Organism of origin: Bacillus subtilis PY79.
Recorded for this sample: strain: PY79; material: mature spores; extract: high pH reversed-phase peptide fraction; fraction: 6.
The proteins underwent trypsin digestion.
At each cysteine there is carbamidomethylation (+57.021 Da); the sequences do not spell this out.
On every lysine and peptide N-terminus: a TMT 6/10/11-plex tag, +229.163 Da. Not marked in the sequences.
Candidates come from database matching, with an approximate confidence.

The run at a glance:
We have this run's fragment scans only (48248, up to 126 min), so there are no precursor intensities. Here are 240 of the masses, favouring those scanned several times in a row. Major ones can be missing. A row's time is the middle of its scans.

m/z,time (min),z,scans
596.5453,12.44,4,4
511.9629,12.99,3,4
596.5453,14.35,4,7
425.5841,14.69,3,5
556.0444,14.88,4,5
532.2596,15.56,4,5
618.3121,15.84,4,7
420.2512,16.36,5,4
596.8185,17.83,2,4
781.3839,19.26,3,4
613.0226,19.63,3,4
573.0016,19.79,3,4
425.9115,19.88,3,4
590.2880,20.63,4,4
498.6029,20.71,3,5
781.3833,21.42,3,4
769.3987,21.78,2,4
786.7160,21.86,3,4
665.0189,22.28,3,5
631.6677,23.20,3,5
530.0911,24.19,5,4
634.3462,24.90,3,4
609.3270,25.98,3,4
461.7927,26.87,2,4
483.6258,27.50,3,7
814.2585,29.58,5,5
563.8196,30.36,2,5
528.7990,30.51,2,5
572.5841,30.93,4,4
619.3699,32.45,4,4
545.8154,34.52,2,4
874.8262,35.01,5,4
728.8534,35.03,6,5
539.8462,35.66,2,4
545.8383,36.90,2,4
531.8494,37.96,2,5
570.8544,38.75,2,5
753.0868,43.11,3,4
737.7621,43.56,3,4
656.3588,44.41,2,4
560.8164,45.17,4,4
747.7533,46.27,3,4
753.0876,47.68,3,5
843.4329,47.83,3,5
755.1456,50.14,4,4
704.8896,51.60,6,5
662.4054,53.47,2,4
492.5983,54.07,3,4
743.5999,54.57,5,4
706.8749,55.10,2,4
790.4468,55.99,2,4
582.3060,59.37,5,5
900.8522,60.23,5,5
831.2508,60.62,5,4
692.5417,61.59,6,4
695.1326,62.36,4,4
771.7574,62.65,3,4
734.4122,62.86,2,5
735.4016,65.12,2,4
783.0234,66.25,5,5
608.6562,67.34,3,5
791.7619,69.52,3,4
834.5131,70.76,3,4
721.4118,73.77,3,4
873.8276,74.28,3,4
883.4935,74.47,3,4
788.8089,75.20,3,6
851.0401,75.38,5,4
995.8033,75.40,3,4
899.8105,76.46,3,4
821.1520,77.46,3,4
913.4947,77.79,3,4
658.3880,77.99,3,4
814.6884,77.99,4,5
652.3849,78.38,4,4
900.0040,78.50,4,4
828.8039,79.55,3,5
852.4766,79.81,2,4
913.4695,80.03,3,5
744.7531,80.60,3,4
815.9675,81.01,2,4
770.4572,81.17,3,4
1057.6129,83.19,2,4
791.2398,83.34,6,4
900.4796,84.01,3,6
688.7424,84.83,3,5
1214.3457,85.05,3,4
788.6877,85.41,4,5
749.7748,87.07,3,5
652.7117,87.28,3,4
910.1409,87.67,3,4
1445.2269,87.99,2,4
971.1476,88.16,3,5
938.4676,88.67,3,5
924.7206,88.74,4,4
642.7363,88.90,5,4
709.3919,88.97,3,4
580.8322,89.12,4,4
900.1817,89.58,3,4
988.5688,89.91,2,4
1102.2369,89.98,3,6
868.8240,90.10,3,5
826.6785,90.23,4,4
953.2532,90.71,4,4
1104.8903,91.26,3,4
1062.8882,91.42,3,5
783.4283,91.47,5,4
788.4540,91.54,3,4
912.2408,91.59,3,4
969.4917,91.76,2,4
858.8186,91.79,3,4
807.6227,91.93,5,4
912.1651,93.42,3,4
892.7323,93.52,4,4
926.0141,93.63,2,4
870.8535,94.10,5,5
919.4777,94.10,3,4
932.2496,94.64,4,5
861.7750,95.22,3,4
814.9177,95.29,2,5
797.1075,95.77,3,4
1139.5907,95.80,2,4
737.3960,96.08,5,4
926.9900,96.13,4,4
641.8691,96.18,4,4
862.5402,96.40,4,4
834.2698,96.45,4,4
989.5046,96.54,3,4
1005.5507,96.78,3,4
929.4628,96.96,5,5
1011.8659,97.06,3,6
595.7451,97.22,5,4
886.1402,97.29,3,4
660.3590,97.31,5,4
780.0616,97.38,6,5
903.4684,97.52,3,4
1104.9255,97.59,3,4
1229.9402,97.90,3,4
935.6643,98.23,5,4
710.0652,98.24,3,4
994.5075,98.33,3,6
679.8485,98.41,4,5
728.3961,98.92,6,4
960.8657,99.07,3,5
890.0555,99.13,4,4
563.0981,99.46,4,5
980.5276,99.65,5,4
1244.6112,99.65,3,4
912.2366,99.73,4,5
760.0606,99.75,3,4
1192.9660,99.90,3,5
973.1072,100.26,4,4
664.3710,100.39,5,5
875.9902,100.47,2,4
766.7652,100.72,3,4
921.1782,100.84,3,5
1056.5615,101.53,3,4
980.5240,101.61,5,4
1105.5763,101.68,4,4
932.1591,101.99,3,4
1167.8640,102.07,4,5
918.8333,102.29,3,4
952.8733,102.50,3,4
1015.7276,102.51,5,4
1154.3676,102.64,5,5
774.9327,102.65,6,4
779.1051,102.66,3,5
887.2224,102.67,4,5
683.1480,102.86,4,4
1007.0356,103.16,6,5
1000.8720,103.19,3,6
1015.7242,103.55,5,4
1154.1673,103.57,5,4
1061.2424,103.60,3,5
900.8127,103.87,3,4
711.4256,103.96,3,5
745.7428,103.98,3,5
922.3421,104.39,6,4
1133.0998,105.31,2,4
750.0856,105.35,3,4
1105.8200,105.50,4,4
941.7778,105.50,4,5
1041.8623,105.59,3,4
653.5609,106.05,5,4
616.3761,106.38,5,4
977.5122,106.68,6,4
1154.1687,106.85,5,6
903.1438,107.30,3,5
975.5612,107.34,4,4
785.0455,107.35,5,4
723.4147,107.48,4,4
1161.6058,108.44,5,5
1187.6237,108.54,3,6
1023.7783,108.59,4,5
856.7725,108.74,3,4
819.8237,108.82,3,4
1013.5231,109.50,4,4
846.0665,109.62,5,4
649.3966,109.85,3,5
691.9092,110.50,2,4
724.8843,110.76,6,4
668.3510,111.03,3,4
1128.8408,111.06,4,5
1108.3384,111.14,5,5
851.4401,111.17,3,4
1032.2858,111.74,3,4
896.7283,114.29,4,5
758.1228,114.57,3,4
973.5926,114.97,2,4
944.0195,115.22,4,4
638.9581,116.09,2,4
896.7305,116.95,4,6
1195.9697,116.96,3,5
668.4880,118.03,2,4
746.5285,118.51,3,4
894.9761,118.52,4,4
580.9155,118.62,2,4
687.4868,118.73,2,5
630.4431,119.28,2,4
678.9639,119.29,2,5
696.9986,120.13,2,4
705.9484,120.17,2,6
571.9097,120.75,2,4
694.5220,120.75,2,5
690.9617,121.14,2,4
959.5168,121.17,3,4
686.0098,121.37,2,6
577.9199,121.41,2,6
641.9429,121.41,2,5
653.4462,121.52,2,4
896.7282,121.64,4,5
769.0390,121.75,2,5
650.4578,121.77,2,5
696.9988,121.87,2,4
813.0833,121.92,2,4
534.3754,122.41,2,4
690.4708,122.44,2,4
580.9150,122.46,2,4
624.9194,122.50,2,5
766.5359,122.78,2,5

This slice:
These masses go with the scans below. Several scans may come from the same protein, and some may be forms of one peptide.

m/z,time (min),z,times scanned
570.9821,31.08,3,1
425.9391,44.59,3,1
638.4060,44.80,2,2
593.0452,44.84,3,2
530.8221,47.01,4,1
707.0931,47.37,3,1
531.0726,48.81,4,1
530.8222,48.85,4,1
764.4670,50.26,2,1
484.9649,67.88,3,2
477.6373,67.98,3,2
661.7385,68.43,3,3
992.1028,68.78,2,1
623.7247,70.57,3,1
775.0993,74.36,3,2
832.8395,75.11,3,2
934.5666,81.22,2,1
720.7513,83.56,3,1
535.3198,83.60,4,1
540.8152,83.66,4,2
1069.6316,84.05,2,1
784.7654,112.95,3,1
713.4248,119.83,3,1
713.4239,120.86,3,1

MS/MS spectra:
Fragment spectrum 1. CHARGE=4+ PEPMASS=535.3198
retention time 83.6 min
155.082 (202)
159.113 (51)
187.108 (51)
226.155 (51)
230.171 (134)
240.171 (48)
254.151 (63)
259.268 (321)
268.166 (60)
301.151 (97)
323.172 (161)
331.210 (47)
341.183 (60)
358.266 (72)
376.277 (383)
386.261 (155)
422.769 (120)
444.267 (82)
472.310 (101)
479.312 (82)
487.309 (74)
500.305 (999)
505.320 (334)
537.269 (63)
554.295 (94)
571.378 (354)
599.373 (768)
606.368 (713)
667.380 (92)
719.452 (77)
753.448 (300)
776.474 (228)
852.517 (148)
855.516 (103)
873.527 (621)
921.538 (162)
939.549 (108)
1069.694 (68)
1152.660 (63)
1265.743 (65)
Best candidate: GVNVPGVSVNLPGITEK
Probability correct: 99%
Identified fragments: 155.08 [internal PG] | 159.11 [internal VS-28] | 187.11 [internal VS] | 230.17 [cleaved tag] | 254.15 [internal VPG] | 268.17 [internal LPG] | 301.15 [internal SVN] | 341.18 [internal PGVS] | 358.27 [a2] | 376.28 [y1] | 386.26 [b2] | 472.31 [a3] | 487.31 [y2-18] | 500.31 [b3] | 505.32 [y2] | 554.30 [internal PGVSVN] | 571.38 [a4] | 599.37 [b4] | 606.37 [y3] | 719.45 [y4] | 753.45 [b6] | 776.47 [y5] | 852.52 [b7] | 855.52 [y6-18] | 873.53 [y6] | 921.54 [b8-18] | 939.55 [b8] | 1152.66 [b10] | 1265.74 [b11]

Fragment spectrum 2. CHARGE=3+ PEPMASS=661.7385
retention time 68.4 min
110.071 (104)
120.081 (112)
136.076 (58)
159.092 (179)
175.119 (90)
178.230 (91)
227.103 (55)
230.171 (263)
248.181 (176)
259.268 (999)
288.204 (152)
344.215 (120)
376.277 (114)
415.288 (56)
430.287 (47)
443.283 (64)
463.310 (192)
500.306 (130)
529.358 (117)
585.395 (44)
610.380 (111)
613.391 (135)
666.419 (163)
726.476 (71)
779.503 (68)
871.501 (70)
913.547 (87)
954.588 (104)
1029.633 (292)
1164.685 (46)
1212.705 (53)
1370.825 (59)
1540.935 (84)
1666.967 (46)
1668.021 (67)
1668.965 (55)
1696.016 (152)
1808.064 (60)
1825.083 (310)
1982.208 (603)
Best candidate: NVGILLDTKGPEIR
Probability correct: 99%
Identified fragments: 175.12 [y1] | 230.17 [cleaved tag] | 288.20 [y2] | 344.22 [b1] | 415.29 [a2] | 443.28 [b2] | 500.31 [b3] | 585.40 [a4] | 613.39 [b4] | 726.48 [b5] | 954.59 [b7] | 1029.63 [y7] | 1370.83 [y10] | 1540.94 [y12] | 1668.02 [a12] | 1696.02 [b12]

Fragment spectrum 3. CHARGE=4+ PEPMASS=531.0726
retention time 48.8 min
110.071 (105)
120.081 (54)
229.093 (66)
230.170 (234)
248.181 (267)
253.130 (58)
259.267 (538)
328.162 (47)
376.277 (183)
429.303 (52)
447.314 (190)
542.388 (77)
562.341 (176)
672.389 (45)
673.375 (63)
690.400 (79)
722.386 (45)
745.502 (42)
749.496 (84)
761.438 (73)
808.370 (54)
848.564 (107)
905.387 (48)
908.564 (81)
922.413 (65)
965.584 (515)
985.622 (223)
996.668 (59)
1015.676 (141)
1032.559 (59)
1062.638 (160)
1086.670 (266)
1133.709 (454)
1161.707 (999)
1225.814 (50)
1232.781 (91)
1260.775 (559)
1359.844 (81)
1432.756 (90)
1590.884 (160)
Best candidate: KSAYGPVVVAQN[Deamidated]AK with an M+1 precursor
Probability correct: 90%
Identified fragments: 230.17 [cleaved tag] | 376.28 [y1] | 429.30 [y2-18] | 447.31 [y2] | 562.34 [y3] | 672.39 [y4-18] | 673.38 [y4-17] | 690.40 [y4] | 745.50 [b3] | 761.44 [y5] | 908.56 [b4] | 965.58 [b5] | 1062.64 [b6] | 1133.71 [a7] | 1161.71 [b7] | 1232.78 [a8] | 1260.78 [b8] | 1359.84 [b9]

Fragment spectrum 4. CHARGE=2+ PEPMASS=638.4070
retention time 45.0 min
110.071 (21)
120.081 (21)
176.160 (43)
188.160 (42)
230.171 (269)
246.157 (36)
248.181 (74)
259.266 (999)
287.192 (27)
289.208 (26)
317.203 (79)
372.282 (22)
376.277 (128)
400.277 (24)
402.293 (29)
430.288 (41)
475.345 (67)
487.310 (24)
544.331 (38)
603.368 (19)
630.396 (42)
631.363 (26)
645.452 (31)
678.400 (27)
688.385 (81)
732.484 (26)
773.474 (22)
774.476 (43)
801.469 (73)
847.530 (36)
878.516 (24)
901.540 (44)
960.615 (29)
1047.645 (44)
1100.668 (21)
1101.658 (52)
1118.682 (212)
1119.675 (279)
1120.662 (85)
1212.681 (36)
Best candidate: SLNSGIVK
Probability correct: 99%
Identified fragments: 230.17 [cleaved tag] | 289.21 [a1] | 317.20 [b1] | 376.28 [y1] | 402.29 [a2] | 430.29 [b2] | 475.35 [y2] | 544.33 [b3] | 603.37 [a4] | 631.36 [b4] | 645.45 [y4] | 688.39 [b5] | 732.48 [y5] | 773.47 [a6] | 801.47 [b6]

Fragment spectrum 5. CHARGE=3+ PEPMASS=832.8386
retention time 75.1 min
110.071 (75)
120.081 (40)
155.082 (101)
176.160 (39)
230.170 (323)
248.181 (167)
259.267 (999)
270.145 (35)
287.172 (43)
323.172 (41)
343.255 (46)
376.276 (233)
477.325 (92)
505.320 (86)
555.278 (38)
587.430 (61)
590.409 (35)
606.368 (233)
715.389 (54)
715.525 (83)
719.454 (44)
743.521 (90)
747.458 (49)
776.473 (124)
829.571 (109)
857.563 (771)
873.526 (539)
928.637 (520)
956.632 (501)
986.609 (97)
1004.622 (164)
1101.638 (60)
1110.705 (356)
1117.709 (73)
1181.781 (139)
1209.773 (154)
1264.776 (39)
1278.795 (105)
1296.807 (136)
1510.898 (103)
Against scan 1, the neutral mass is about 358.24 Da heavier. The peaks in common include scan 1's y1, y2, y3, y4, y5 and y6. Moved by the same mass: scan 1's b10 to 1510.90 (b11 here).
Best candidate: KGVNVPGVSVN[Deamidated]LPGITEK
Probability correct: 99%
Identified fragments: 155.08 [internal PG] | 230.17 [cleaved tag] | 376.28 [y1] | 505.32 [y2] | 555.28 [internal PGVSVN[Deamidated]] | 587.43 [b1] | 606.37 [y3] | 715.53 [a3] | 719.45 [y4] | 743.52 [b3] | 776.47 [y5] | 829.57 [a4] | 857.56 [b4] | 873.53 [y6] | 928.64 [a5] | 956.63 [b5] | 986.61 [y7] | 1101.64 [y8] | 1110.71 [b7] | 1181.78 [a8] | 1209.77 [b8] | 1278.80 [b9-18] | 1296.81 [b9] | 1510.90 [b11]

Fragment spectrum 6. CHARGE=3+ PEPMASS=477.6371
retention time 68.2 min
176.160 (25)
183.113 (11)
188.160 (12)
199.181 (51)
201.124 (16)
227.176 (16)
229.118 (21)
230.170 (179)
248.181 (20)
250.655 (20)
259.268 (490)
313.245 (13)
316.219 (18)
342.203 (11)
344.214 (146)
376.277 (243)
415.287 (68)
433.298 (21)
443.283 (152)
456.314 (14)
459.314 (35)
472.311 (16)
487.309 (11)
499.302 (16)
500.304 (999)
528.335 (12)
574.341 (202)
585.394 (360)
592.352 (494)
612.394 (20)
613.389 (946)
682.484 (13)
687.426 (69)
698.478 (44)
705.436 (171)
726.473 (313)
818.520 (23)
Compared with scan 2, this peptide measures about 552.30 Da lighter. Recurring here: scan 2's b1, b2, b3, b4 and b5. Shifted by that mass: that scan's y10 to 818.52 (y5 here).
Best candidate: NVGILLDTK
Probability correct: 99%
Identified fragments: 199.18 [internal IL-28] | 201.12 [internal LD-28] | 227.18 [internal IL] | 229.12 [internal LD] | 230.17 [cleaved tag] | 316.22 [a1] | 342.20 [internal LLD] | 344.21 [b1] | 376.28 [y1] | 415.29 [a2] | 443.28 [b2] | 459.31 [y2-18] | 472.31 [a3] | 500.30 [b3] | 574.34 [y3-18] | 585.39 [a4] | 592.35 [y3] | 613.39 [b4] | 687.43 [y4-18] | 698.48 [a5] | 705.44 [y4] | 726.47 [b5] | 818.52 [y5]

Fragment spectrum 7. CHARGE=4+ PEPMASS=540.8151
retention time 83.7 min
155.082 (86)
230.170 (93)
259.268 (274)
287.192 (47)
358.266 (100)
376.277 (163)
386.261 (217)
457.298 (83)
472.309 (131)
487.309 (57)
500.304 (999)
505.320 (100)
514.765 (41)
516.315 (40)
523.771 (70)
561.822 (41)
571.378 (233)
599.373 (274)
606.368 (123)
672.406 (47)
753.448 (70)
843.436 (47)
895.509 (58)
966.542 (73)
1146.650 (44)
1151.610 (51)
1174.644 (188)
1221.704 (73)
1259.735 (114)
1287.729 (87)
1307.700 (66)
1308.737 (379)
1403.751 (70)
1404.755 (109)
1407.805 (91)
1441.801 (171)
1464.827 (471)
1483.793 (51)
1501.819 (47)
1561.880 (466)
Best candidate: none found

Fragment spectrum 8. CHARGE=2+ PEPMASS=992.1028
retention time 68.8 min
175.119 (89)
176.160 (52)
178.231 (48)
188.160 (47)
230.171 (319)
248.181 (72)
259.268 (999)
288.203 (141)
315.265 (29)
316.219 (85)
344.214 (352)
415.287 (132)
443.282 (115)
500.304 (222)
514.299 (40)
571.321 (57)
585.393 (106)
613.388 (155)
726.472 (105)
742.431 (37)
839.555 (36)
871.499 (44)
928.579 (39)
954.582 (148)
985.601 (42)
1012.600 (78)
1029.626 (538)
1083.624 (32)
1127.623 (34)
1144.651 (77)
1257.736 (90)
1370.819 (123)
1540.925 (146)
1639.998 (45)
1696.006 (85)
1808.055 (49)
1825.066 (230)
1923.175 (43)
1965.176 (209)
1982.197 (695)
Same neutral mass as scan 2, at another charge and at about the same time. The peaks in common include that scan's b5, b7, b12, y1, y2, y7, y10 and y12.
Best candidate: NVGILLDTKGPEIR
Probability correct: 99%
Identified fragments: 175.12 [y1] | 230.17 [cleaved tag] | 288.20 [y2] | 316.22 [a1] | 344.21 [b1] | 415.29 [a2] | 443.28 [b2] | 500.30 [b3] | 514.30 [y4] | 571.32 [y5] | 585.39 [a4] | 613.39 [b4] | 726.47 [b5] | 839.56 [b6] | 928.58 [y6] | 954.58 [b7] | 1012.60 [y7-17] | 1029.63 [y7] | 1127.62 [y8-17] | 1144.65 [y8] | 1257.74 [y9] | 1370.82 [y10] | 1540.93 [y12] | 1640.00 [y13] | 1696.01 [b12]

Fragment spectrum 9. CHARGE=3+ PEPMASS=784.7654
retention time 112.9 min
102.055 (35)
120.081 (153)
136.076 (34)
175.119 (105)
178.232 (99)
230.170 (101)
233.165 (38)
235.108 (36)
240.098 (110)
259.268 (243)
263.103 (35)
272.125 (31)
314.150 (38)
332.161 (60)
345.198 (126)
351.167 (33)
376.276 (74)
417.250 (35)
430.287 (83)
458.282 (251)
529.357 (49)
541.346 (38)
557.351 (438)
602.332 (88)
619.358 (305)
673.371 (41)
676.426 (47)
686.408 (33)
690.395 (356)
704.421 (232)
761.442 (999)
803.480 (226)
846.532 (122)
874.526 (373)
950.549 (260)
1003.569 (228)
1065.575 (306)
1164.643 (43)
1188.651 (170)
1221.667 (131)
Best candidate: DIVFGIEQGVDFIAPSFIR
Probability correct: 99%
Identified fragments: 102.06 [imm(E)] | 120.08 [imm(F)] | 175.12 [y1] | 230.17 [cleaved tag] | 235.11 [internal SF] | 263.10 [internal DF] | 272.13 [internal GVD] | 314.15 [internal PSF-18] | 332.16 [internal PSF] | 345.20 [b1] | 417.25 [internal IVFG] | 430.29 [a2] | 458.28 [b2] | 529.36 [a3] | 557.35 [b3] | 602.33 [y5-17] | 619.36 [y5] | 673.37 [y6-17] | 676.43 [a4] | 686.41 [b4-18] | 690.40 [y6] | 704.42 [b4] | 761.44 [b5] | 803.48 [y7] | 846.53 [a6] | 874.53 [b6] | 950.55 [y8] | 1003.57 [b7] | 1065.58 [y9] | 1164.64 [y10] | 1188.65 [b9] | 1221.67 [y11]

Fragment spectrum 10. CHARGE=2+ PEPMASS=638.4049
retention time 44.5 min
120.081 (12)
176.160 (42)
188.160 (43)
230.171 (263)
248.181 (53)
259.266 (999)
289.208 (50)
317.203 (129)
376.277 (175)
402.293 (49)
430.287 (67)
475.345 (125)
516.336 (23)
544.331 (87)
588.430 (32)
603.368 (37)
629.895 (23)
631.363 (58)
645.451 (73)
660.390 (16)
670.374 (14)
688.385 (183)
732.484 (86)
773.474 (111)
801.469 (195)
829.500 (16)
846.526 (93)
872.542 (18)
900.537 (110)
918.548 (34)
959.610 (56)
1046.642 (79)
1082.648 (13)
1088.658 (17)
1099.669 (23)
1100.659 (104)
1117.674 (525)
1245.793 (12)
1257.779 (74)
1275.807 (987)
Same precursor as scan 4. Shared peaks include that scan's b3, b4, b5, b6, y1, y2, y4 and y5.
Best candidate: SLNSGIVK
Probability correct: 99%
Identified fragments: 230.17 [cleaved tag] | 289.21 [a1] | 317.20 [b1] | 376.28 [y1] | 402.29 [a2] | 430.29 [b2] | 475.35 [y2] | 516.34 [a3] | 544.33 [b3] | 588.43 [y3] | 603.37 [a4] | 629.90 [p-17^2+] | 631.36 [b4] | 645.45 [y4] | 660.39 [a5] | 670.37 [b5-18] | 688.39 [b5] | 732.48 [y5] | 773.47 [a6] | 801.47 [b6] | 829.50 [y6-17] | 846.53 [y6] | 872.54 [a7] | 900.54 [b7] | 959.61 [y7] | 1275.81 [p]

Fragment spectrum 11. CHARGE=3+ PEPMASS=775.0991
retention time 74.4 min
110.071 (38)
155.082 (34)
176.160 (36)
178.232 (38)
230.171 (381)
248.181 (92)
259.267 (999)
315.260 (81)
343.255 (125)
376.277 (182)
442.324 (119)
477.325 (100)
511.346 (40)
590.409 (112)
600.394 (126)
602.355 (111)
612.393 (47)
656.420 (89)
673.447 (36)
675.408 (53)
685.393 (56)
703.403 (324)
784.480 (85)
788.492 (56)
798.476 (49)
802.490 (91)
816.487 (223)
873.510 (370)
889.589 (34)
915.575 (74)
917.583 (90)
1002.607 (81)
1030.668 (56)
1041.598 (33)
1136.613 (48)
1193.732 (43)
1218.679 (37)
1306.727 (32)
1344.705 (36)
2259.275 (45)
Best candidate: IVCTIGPASESIEM[Oxidation]LTK
Probability correct: 90%
Identified fragments: 155.08 [internal GP] | 230.17 [cleaved tag] | 315.26 [a1] | 343.26 [b1] | 376.28 [y1] | 442.32 [b2] | 477.33 [y2] | 590.41 [y3] | 602.36 [b3] | 673.45 [y4-64] | 675.41 [a4] | 685.39 [b4-18] | 703.40 [b4] | 788.49 [a5] | 798.48 [b5-18] | 802.49 [y5-64] | 816.49 [b5] | 873.51 [b6] | 915.58 [y6-64] | 1002.61 [y7-64] | 1041.60 [b8] | 1218.68 [y9-64] | 1344.71 [b11]

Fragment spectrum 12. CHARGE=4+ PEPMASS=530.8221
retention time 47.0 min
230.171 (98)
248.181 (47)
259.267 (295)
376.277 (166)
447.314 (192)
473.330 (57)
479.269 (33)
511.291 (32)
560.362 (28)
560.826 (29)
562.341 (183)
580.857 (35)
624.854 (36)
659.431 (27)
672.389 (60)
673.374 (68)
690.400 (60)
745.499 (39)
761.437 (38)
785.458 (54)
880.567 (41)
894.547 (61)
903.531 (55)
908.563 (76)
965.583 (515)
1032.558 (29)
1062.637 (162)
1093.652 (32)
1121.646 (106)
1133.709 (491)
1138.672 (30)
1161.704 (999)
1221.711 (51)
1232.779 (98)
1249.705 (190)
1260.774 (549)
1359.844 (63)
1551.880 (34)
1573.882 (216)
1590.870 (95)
Best candidate: KSAYGPVVVAQN[Deamidated]AK
Probability correct: 99%
Identified fragments: 230.17 [cleaved tag] | 376.28 [y1] | 447.31 [y2] | 562.34 [y3] | 672.39 [y4-18] | 673.37 [y4-17] | 690.40 [y4] | 745.50 [b3] | 761.44 [y5] | 880.57 [a4] | 908.56 [b4] | 965.58 [b5] | 1062.64 [b6] | 1133.71 [a7] | 1138.67 [y9-17] | 1161.70 [b7] | 1232.78 [a8] | 1260.77 [b8] | 1359.84 [b9]

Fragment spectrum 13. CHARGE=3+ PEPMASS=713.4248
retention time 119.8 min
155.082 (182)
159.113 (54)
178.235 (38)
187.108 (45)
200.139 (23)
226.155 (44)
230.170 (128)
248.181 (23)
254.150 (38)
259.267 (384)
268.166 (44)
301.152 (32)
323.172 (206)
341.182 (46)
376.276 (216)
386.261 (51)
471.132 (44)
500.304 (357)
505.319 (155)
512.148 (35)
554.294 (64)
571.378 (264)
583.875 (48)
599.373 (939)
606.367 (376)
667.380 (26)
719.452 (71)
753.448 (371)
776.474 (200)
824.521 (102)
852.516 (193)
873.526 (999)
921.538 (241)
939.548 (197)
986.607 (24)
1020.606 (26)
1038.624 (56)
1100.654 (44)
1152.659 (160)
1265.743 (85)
The same neutral mass as scan 1, in a different charge state, but 36 min later. Shared peaks include that scan's b10, b11, y1, y2, y3, y4, y5 and y6.
Best candidate: GVNVPGVSVNLPGITEK
Probability correct: 99%
Identified fragments: 155.08 [internal PG] | 159.11 [internal VS-28] | 187.11 [internal VS] | 230.17 [cleaved tag] | 254.15 [internal VPG] | 268.17 [internal LPG] | 301.15 [internal SVN] | 341.18 [internal PGVS] | 376.28 [y1] | 386.26 [b2] | 500.30 [b3] | 505.32 [y2] | 554.29 [internal PGVSVN] | 571.38 [a4] | 599.37 [b4] | 606.37 [y3] | 719.45 [y4] | 753.45 [b6] | 776.47 [y5] | 824.52 [a7] | 852.52 [b7] | 873.53 [y6] | 921.54 [b8-18] | 939.55 [b8] | 986.61 [y7] | 1020.61 [b9-18] | 1038.62 [b9] | 1100.65 [y8] | 1152.66 [b10] | 1265.74 [b11]

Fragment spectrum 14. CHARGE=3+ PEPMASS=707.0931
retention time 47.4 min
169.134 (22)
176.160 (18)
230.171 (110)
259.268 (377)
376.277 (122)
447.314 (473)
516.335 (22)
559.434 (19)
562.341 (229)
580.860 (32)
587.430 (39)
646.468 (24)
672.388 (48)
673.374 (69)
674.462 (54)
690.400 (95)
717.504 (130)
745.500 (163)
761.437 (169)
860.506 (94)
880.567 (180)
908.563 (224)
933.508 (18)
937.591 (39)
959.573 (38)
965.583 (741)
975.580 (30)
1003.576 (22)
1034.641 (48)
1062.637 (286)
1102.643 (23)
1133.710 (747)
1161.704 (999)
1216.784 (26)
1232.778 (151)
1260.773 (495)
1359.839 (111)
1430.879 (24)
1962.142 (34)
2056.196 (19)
Against scan 12, this peptide measures about 1.00 Da lighter. Shared peaks include that scan's b4, b5, b6, b7, b8, b9, y1 and y2.
Best candidate: KSAYGPVVVAQNAK
Probability correct: 90%
Identified fragments: 230.17 [cleaved tag] | 376.28 [y1] | 447.31 [y2] | 559.43 [a1] | 587.43 [b1] | 646.47 [a2] | 672.39 [y4-17] | 674.46 [b2] | 717.50 [a3] | 745.50 [b3] | 880.57 [a4] | 908.56 [b4] | 937.59 [a5] | 965.58 [b5] | 1034.64 [a6] | 1062.64 [b6] | 1133.71 [a7] | 1161.70 [b7] | 1232.78 [a8] | 1260.77 [b8] | 1359.84 [b9] | 1430.88 [b10]

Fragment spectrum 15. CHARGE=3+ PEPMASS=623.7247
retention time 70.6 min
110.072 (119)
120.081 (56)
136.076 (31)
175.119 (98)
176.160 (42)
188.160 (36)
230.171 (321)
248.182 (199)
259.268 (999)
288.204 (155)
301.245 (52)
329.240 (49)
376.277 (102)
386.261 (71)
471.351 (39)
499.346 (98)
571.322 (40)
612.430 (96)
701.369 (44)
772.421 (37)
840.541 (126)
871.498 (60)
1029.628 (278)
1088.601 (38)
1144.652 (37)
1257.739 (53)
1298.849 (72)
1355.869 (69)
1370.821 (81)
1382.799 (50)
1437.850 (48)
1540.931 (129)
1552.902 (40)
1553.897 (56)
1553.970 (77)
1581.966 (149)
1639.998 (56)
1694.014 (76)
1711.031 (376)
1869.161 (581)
Relative to scan 8, the neutral mass is about 114.04 Da lighter. Shared peaks include that scan's y1, y2, y5, y7, y8, y9, y10 and y12. Shifted by that mass: that scan's b2 to 329.24 (b1 here), b3 to 386.26 (b2 here), b4 to 499.35 (b3 here), b5 to 612.43 (b4 here), b7 to 840.54 (b6 here).
Best candidate: VGILLDTKGPEIR
Probability correct: 99%
Identified fragments: 175.12 [y1] | 230.17 [cleaved tag] | 288.20 [y2] | 301.25 [a1] | 329.24 [b1] | 386.26 [b2] | 471.35 [a3] | 499.35 [b3] | 571.32 [y5] | 612.43 [b4] | 840.54 [b6] | 1029.63 [y7] | 1144.65 [y8] | 1257.74 [y9] | 1298.85 [b8] | 1355.87 [b9] | 1370.82 [y10] | 1540.93 [y12] | 1553.97 [a11] | 1581.97 [b11] | 1869.16 [p]

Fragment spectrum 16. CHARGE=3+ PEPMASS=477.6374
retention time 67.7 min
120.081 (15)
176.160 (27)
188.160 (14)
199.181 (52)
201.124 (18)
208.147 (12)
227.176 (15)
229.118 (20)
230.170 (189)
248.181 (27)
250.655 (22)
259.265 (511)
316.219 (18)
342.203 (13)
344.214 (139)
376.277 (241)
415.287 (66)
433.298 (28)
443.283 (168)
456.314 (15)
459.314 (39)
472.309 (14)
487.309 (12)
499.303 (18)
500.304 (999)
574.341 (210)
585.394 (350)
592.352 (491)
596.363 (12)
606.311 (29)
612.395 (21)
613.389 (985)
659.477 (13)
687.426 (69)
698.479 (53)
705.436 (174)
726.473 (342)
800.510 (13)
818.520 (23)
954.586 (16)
Same precursor as scan 6. Recurring here: that scan's b2, b3, b4, b5, y1, y3, y4 and y5.
Best candidate: NVGILLDTK
Probability correct: 99%
Identified fragments: 199.18 [internal IL-28] | 201.12 [internal LD-28] | 227.18 [internal IL] | 229.12 [internal LD] | 230.17 [cleaved tag] | 316.22 [a1] | 342.20 [internal LLD] | 344.21 [b1] | 376.28 [y1] | 415.29 [a2] | 443.28 [b2] | 459.31 [y2-18] | 472.31 [a3] | 500.30 [b3] | 574.34 [y3-18] | 585.39 [a4] | 592.35 [y3] | 596.36 [b4-17] | 613.39 [b4] | 687.43 [y4-18] | 698.48 [a5] | 705.44 [y4] | 726.47 [b5] | 800.51 [y5-18] | 818.52 [y5] | 954.59 [b7]

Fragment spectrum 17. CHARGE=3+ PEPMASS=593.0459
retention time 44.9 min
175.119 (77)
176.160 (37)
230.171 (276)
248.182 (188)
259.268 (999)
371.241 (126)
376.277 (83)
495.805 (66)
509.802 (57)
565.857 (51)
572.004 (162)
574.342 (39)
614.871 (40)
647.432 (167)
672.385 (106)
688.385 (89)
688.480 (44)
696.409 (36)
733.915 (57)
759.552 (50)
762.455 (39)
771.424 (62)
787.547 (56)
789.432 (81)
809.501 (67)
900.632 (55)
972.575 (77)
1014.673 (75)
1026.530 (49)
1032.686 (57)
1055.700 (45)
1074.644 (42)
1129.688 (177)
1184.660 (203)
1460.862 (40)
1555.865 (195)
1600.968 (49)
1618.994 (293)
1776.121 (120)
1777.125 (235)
Best candidate: TKVLNN[Deamidated]GTLK with an M+1 precursor
Probability correct: 75%
Other contenders: something unlisted (25%)
Identified fragments: 230.17 [cleaved tag] | 376.28 [y1] | 647.43 [y4] | 688.48 [b2] | 759.55 [a3] | 762.46 [y5] | 787.55 [b3] | 900.63 [b4] | 1014.67 [b5] | 1776.12 [p] | 1777.13 [p M+1]

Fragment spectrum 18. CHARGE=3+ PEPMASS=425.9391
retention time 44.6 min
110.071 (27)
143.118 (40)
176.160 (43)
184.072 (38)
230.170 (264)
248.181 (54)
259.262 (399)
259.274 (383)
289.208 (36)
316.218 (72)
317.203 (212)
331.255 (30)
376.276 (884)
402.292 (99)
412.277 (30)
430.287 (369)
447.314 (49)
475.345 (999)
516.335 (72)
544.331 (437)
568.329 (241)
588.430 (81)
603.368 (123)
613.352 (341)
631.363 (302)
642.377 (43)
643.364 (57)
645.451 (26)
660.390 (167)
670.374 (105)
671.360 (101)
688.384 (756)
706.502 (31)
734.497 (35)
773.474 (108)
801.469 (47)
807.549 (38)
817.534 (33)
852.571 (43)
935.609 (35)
The same neutral mass as scan 10, at another charge and at about the same time. The peaks in common include that scan's b3, b4, b5, b6, y1, y2, y3 and y4.
Best candidate: SLNSGIVK
Probability correct: 99%
Identified fragments: 230.17 [cleaved tag] | 289.21 [a1] | 317.20 [b1] | 376.28 [y1] | 402.29 [a2] | 412.28 [b2-18] | 430.29 [b2] | 475.35 [y2] | 516.34 [a3] | 544.33 [b3] | 588.43 [y3] | 603.37 [a4] | 613.35 [b4-18] | 631.36 [b4] | 645.45 [y4] | 660.39 [a5] | 670.37 [b5-18] | 671.36 [b5-17] | 688.38 [b5] | 773.47 [a6] | 801.47 [b6]

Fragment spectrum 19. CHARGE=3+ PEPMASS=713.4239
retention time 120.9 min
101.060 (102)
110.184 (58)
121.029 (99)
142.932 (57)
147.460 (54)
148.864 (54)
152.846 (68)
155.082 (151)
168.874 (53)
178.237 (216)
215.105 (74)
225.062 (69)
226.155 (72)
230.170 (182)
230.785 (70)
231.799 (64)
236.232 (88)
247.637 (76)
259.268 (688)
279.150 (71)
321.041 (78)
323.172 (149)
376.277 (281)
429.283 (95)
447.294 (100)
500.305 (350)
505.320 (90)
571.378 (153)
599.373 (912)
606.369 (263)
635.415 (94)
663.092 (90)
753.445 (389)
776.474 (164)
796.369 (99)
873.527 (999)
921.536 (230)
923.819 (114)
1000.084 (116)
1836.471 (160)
The same neutral mass as scan 1, at another charge, but 37 min later. Recurring here: scan 1's b3, b4, b6, y1, y2, y3, y5 and y6.
Best candidate: GVNVPGVSVNLPGITEK
Probability correct: 99%
Identified fragments: 155.08 [internal PG] | 230.17 [cleaved tag] | 376.28 [y1] | 500.31 [b3] | 505.32 [y2] | 571.38 [a4] | 599.37 [b4] | 606.37 [y3] | 753.45 [b6] | 776.47 [y5] | 873.53 [y6] | 921.54 [b8-18]

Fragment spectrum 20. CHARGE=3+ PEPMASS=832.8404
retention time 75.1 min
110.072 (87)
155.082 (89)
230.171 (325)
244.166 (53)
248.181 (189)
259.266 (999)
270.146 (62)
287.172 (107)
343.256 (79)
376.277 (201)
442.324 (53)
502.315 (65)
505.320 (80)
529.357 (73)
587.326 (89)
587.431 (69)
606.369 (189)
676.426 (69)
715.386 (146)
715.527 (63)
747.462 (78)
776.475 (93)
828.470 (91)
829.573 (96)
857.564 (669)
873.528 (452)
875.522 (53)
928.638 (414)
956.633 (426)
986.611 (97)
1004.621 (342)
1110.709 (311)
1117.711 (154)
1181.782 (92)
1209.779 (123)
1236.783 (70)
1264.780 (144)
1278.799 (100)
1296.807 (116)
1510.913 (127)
The same precursor as scan 5 and at about the same time. Recurring here: that scan's b9, b11, y1, y2, y3, y5, y6 and y7.
Best candidate: KGVNVPGVSVN[Deamidated]LPGITEK
Probability correct: 90%
Other contenders: KGVNVPGVSVNLPGITEK with an M+1 precursor (5%)
Deamidation and a 13C precursor both add about 1 Da.
Identified fragments (first sequence): 155.08 [internal PG] | 230.17 [cleaved tag] | 376.28 [y1] | 505.32 [y2] | 587.43 [b1] | 606.37 [y3] | 715.53 [a3] | 776.48 [y5] | 829.57 [a4] | 857.56 [b4] | 873.53 [y6] | 928.64 [a5] | 956.63 [b5] | 986.61 [y7] | 1110.71 [b7] | 1181.78 [a8] | 1209.78 [b8] | 1278.80 [b9-18] | 1296.81 [b9] | 1510.91 [b11]

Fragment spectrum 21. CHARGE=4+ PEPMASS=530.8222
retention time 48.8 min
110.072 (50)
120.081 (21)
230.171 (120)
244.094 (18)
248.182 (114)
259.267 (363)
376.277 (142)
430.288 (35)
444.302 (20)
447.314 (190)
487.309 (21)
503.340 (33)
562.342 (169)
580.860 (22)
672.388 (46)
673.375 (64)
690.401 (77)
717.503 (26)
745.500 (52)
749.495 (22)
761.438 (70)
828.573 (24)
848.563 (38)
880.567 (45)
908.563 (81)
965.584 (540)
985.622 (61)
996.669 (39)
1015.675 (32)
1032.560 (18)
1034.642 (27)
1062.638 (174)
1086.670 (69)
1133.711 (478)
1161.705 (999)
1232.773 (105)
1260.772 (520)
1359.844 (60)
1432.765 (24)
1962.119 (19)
The same precursor as scan 12, but 2 min later. The peaks in common include scan 12's b7, b8, b9, y1, y2, y3, y4 and y5.
Best candidate: KSAYGPVVVAQN[Deamidated]AK
Probability correct: 99%
Identified fragments: 230.17 [cleaved tag] | 244.09 [internal QN[Deamidated]] | 376.28 [y1] | 430.29 [y2-17] | 447.31 [y2] | 562.34 [y3] | 672.39 [y4-18] | 673.38 [y4-17] | 690.40 [y4] | 717.50 [a3] | 745.50 [b3] | 761.44 [y5] | 880.57 [a4] | 908.56 [b4] | 965.58 [b5] | 1034.64 [a6] | 1062.64 [b6] | 1133.71 [a7] | 1161.71 [b7] | 1232.77 [a8] | 1260.77 [b8] | 1359.84 [b9]

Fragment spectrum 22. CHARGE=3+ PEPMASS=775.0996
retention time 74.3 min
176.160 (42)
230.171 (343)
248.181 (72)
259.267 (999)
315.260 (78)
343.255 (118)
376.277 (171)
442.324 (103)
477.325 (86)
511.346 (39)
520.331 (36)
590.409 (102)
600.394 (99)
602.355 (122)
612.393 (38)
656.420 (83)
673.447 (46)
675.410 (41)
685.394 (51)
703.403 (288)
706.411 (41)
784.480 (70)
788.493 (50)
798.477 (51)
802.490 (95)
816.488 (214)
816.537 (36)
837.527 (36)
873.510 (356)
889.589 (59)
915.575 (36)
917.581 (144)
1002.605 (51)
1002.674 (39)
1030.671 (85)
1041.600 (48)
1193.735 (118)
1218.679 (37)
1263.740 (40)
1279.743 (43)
Same precursor as scan 11 and at about the same time. Recurring here: scan 11's b3, b4, b5, b6, b8, y1, y2 and y3.
Best candidate: IVCTIGPASESIEM[Oxidation]LTK
Probability correct: 90%
Identified fragments: 230.17 [cleaved tag] | 315.26 [a1] | 343.26 [b1] | 376.28 [y1] | 442.32 [b2] | 477.33 [y2] | 590.41 [y3] | 602.36 [b3] | 673.45 [y4-64] | 675.41 [a4] | 685.39 [b4-18] | 703.40 [b4] | 788.49 [a5] | 798.48 [b5-18] | 802.49 [y5-64] | 816.49 [b5] | 873.51 [b6] | 915.58 [y6-64] | 1002.61 [y7-64] | 1041.60 [b8] | 1218.68 [y9-64]

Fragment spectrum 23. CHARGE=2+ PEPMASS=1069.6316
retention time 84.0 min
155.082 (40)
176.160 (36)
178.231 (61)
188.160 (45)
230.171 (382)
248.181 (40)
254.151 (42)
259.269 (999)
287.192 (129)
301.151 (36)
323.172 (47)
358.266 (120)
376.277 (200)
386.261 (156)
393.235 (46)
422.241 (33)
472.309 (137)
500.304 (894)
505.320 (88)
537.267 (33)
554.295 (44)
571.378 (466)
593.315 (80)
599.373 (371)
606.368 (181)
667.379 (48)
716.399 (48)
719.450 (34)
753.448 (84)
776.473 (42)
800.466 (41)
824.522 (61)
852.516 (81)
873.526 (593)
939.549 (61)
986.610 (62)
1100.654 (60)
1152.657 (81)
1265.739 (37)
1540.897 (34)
The same neutral mass as scan 19, in a different charge state, but 37 min earlier. Recurring here: scan 19's b3, b4, b6, y1, y2, y3, y5 and y6.
Best candidate: GVNVPGVSVNLPGITEK
Probability correct: 99%
Identified fragments: 155.08 [internal PG] | 230.17 [cleaved tag] | 254.15 [internal VPG] | 287.19 [b1] | 301.15 [internal SVN] | 358.27 [a2] | 376.28 [y1] | 386.26 [b2] | 472.31 [a3] | 500.30 [b3] | 505.32 [y2] | 554.30 [internal PGVSVN] | 571.38 [a4] | 599.37 [b4] | 606.37 [y3] | 719.45 [y4] | 753.45 [b6] | 776.47 [y5] | 824.52 [a7] | 852.52 [b7] | 873.53 [y6] | 939.55 [b8] | 986.61 [y7] | 1100.65 [y8] | 1152.66 [b10] | 1265.74 [b11]

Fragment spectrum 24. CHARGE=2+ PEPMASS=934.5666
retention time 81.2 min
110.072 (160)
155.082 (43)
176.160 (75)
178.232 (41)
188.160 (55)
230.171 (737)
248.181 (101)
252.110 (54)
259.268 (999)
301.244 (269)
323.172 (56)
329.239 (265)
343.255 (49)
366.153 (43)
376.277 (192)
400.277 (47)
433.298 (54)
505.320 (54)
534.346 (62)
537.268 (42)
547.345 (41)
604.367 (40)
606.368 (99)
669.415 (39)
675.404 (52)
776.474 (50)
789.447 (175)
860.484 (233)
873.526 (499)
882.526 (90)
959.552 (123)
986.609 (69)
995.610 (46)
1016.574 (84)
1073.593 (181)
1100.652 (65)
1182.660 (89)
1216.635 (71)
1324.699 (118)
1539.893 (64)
Relative to scan 23, this peptide measures about 270.13 Da lighter. Recurring here: that scan's y1, y2, y3, y5, y6, y7 and y8. Moved by the same mass: scan 23's b4 to 329.24 (b1 here), b8 to 669.42 (b5 here), b10 to 882.53 (b7 here), b11 to 995.61 (b8 here).
Best candidate: VPGVSVNLPGITEK
Probability correct: 99%
Identified fragments: 230.17 [cleaved tag] | 301.24 [a1] | 329.24 [b1] | 376.28 [y1] | 505.32 [y2] | 606.37 [y3] | 669.42 [b5] | 776.47 [y5] | 873.53 [y6] | 882.53 [b7] | 986.61 [y7] | 995.61 [b8] | 1100.65 [y8] | 1539.89 [y13]

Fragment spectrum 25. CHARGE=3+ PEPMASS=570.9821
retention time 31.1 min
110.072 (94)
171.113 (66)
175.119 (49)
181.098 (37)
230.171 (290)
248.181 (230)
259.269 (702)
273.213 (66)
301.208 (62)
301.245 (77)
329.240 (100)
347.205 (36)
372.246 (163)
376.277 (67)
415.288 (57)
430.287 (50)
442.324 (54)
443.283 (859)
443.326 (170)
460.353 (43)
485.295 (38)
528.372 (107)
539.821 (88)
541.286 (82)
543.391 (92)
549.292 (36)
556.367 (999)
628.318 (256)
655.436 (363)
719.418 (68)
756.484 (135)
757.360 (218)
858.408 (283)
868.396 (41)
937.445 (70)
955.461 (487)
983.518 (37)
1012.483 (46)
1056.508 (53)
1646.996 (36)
Best candidate: AAAIVTPTESGHTAR
Probability correct: 99%
Identified fragments: 110.07 [imm(H)] | 175.12 [y1] | 230.17 [cleaved tag] | 273.21 [a1] | 301.21 [b1] | 347.21 [y3] | 372.25 [b2] | 415.29 [a3] | 443.28 [b3] | 528.37 [a4] | 541.29 [y5] | 556.37 [b4] | 628.32 [y6] | 655.44 [b5] | 756.48 [b6] | 757.36 [y7] | 858.41 [y8] | 937.45 [y9-18] | 955.46 [y9] | 1056.51 [y10]

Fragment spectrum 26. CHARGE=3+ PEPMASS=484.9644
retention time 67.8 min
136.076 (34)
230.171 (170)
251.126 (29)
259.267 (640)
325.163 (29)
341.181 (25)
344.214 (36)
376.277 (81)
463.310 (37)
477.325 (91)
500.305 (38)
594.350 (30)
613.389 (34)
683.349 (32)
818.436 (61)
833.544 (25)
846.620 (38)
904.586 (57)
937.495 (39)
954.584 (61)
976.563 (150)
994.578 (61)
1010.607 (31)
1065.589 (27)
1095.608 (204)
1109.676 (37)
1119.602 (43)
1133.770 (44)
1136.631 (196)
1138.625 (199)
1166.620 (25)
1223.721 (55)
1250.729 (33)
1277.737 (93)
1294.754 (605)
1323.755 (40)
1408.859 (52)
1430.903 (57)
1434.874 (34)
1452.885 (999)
Best candidate: NVGILLDTK plus a sodium ion in place of a proton (+21.982 Da), site not determined
Probability correct: 40%
Other contenders: something unlisted (60%)
Identified fragments: 230.17 [cleaved tag] | 344.21 [b1] | 376.28 [y1] | 477.33 [y2] | 500.31 [b3] | 613.39 [b4] | 976.56 [b7] | 1010.61 [y7] | 1109.68 [y8] | 1452.89 [p]

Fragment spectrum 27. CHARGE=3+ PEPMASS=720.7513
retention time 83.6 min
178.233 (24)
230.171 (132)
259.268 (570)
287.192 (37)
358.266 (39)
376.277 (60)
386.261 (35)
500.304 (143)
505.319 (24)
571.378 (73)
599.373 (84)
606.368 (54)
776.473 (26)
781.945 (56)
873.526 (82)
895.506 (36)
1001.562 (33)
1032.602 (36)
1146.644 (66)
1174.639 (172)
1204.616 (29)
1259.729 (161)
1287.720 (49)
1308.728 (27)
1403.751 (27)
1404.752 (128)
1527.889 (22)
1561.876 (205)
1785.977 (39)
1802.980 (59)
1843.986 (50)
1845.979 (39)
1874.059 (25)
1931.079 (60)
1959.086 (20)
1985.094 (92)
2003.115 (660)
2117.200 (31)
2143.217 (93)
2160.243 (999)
Best candidate: unidentified

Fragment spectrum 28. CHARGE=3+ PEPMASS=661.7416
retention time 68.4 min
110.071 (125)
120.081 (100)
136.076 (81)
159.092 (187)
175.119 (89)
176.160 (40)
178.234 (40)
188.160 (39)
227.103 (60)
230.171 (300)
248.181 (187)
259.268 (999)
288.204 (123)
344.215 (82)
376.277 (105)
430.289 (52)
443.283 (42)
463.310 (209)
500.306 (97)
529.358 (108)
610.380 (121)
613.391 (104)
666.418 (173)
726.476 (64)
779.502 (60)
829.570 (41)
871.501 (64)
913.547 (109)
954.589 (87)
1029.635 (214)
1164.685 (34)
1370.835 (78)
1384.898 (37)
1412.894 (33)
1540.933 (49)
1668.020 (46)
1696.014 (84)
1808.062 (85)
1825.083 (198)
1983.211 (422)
The same precursor as scan 2 and at about the same time. Recurring here: that scan's b5, b7, b12, y1, y2, y7, y10 and y12.
Best candidate: NVGILLDTKGPEIR
Probability correct: 90%
Identified fragments: 175.12 [y1] | 230.17 [cleaved tag] | 288.20 [y2] | 344.22 [b1] | 443.28 [b2] | 500.31 [b3] | 613.39 [b4] | 726.48 [b5] | 954.59 [b7] | 1029.64 [y7] | 1370.84 [y10] | 1384.90 [a9] | 1412.89 [b9] | 1540.93 [y12] | 1668.02 [a12] | 1696.01 [b12] | 1983.21 [p]

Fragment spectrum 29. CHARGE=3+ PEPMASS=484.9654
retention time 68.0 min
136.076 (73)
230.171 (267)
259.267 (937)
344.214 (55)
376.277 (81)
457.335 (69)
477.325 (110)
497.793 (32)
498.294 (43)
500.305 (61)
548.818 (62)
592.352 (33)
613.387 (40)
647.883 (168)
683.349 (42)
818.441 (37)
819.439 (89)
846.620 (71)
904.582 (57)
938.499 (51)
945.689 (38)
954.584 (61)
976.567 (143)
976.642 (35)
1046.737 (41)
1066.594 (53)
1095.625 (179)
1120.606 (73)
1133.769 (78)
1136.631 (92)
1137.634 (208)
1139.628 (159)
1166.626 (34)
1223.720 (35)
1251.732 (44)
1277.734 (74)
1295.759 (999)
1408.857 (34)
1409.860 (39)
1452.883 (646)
Best candidate: NVGILLDTK with a sodium ion in place of a proton (+21.982 Da) (unlocalised)
Probability correct: 40%
Other contenders: something unlisted (60%)
Identified fragments: 230.17 [cleaved tag] | 344.21 [b1] | 376.28 [y1] | 477.33 [y2] | 500.31 [b3] | 613.39 [b4] | 976.57 [b7] | 1452.88 [p]

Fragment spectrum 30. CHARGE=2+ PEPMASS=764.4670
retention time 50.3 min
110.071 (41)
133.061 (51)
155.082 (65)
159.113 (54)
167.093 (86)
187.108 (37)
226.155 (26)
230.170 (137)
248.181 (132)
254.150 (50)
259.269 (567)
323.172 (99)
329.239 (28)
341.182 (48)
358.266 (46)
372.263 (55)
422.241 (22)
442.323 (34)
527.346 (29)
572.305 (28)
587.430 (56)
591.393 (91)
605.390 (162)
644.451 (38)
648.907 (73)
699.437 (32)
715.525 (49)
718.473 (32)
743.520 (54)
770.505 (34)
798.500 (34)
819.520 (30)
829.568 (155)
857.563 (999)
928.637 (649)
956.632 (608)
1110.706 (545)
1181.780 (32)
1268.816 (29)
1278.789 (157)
Against scan 5, the neutral mass is about 968.57 Da lighter. Recurring here: that scan's b1, b3, b4, b5 and b7. Shifted by that mass: scan 5's y8 to 133.06 (y1 here).
Best candidate: KGVNVPGVSVN
Probability correct: 99%
Identified fragments: 133.06 [y1] | 155.08 [internal PG] | 159.11 [internal VS-28] | 187.11 [internal VS] | 230.17 [cleaved tag] | 254.15 [internal VPG] | 341.18 [internal PGVS] | 527.35 [b6^2+] | 572.31 [y6] | 587.43 [b1] | 605.39 [b8^2+] | 644.45 [b2] | 648.91 [b9^2+] | 715.53 [a3] | 743.52 [b3] | 829.57 [a4] | 857.56 [b4] | 928.64 [a5] | 956.63 [b5] | 1110.71 [b7] | 1278.79 [b9-18]

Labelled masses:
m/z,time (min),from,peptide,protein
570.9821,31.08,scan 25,AAAIVTPTESGHTAR,pyk
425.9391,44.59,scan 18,SLNSGIVK,pyk
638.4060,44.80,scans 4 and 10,SLNSGIVK,pyk
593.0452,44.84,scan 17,TKVLNN[Deamidated]GTLK with an M+1 precursor (uncertain),"pyk, if the peptide is right"
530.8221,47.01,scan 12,KSAYGPVVVAQN[Deamidated]AK,pyk
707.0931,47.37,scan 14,KSAYGPVVVAQNAK,pyk
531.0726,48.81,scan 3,KSAYGPVVVAQN[Deamidated]AK with an M+1 precursor,pyk
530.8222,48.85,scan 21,KSAYGPVVVAQN[Deamidated]AK,pyk
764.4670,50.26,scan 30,KGVNVPGVSVN,pyk
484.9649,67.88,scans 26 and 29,"NVGILLDTK, carrying a sodium ion in place of a proton (+21.982 Da) at an undetermined site (only a guess)","pyk, if the peptide is right"
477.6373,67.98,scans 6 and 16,NVGILLDTK,pyk
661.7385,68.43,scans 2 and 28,NVGILLDTKGPEIR,pyk
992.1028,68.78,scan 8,NVGILLDTKGPEIR,pyk
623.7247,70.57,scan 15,VGILLDTKGPEIR,pyk
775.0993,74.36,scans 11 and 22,IVCTIGPASESIEM[Oxidation]LTK,pyk
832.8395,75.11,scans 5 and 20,KGVNVPGVSVN[Deamidated]LPGITEK,pyk
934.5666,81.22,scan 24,VPGVSVNLPGITEK,pyk
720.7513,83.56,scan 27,not assigned,-
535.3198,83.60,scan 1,GVNVPGVSVNLPGITEK,pyk
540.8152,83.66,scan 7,not assigned,-
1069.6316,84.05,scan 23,GVNVPGVSVNLPGITEK,pyk
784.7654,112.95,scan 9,DIVFGIEQGVDFIAPSFIR,pyk
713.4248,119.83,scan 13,GVNVPGVSVNLPGITEK,pyk
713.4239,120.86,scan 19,GVNVPGVSVNLPGITEK,pyk

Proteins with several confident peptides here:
- Scans 1, 2, 3, 4, 5, 6, 8, 9, 10, 11, 12, 13, 14, 15, 16, 18, 19, 20, 21, 22, 23, 24, 25, 28 and 30: 12 peptides of Pyruvate kinase (pyk, P80885). These scans cover residues 6-22, 60-73, 156-173, 177-195, 373-387, 439-446 and 485-498 of its 585 residues. Scans 17, 26 and 29 may belong here too.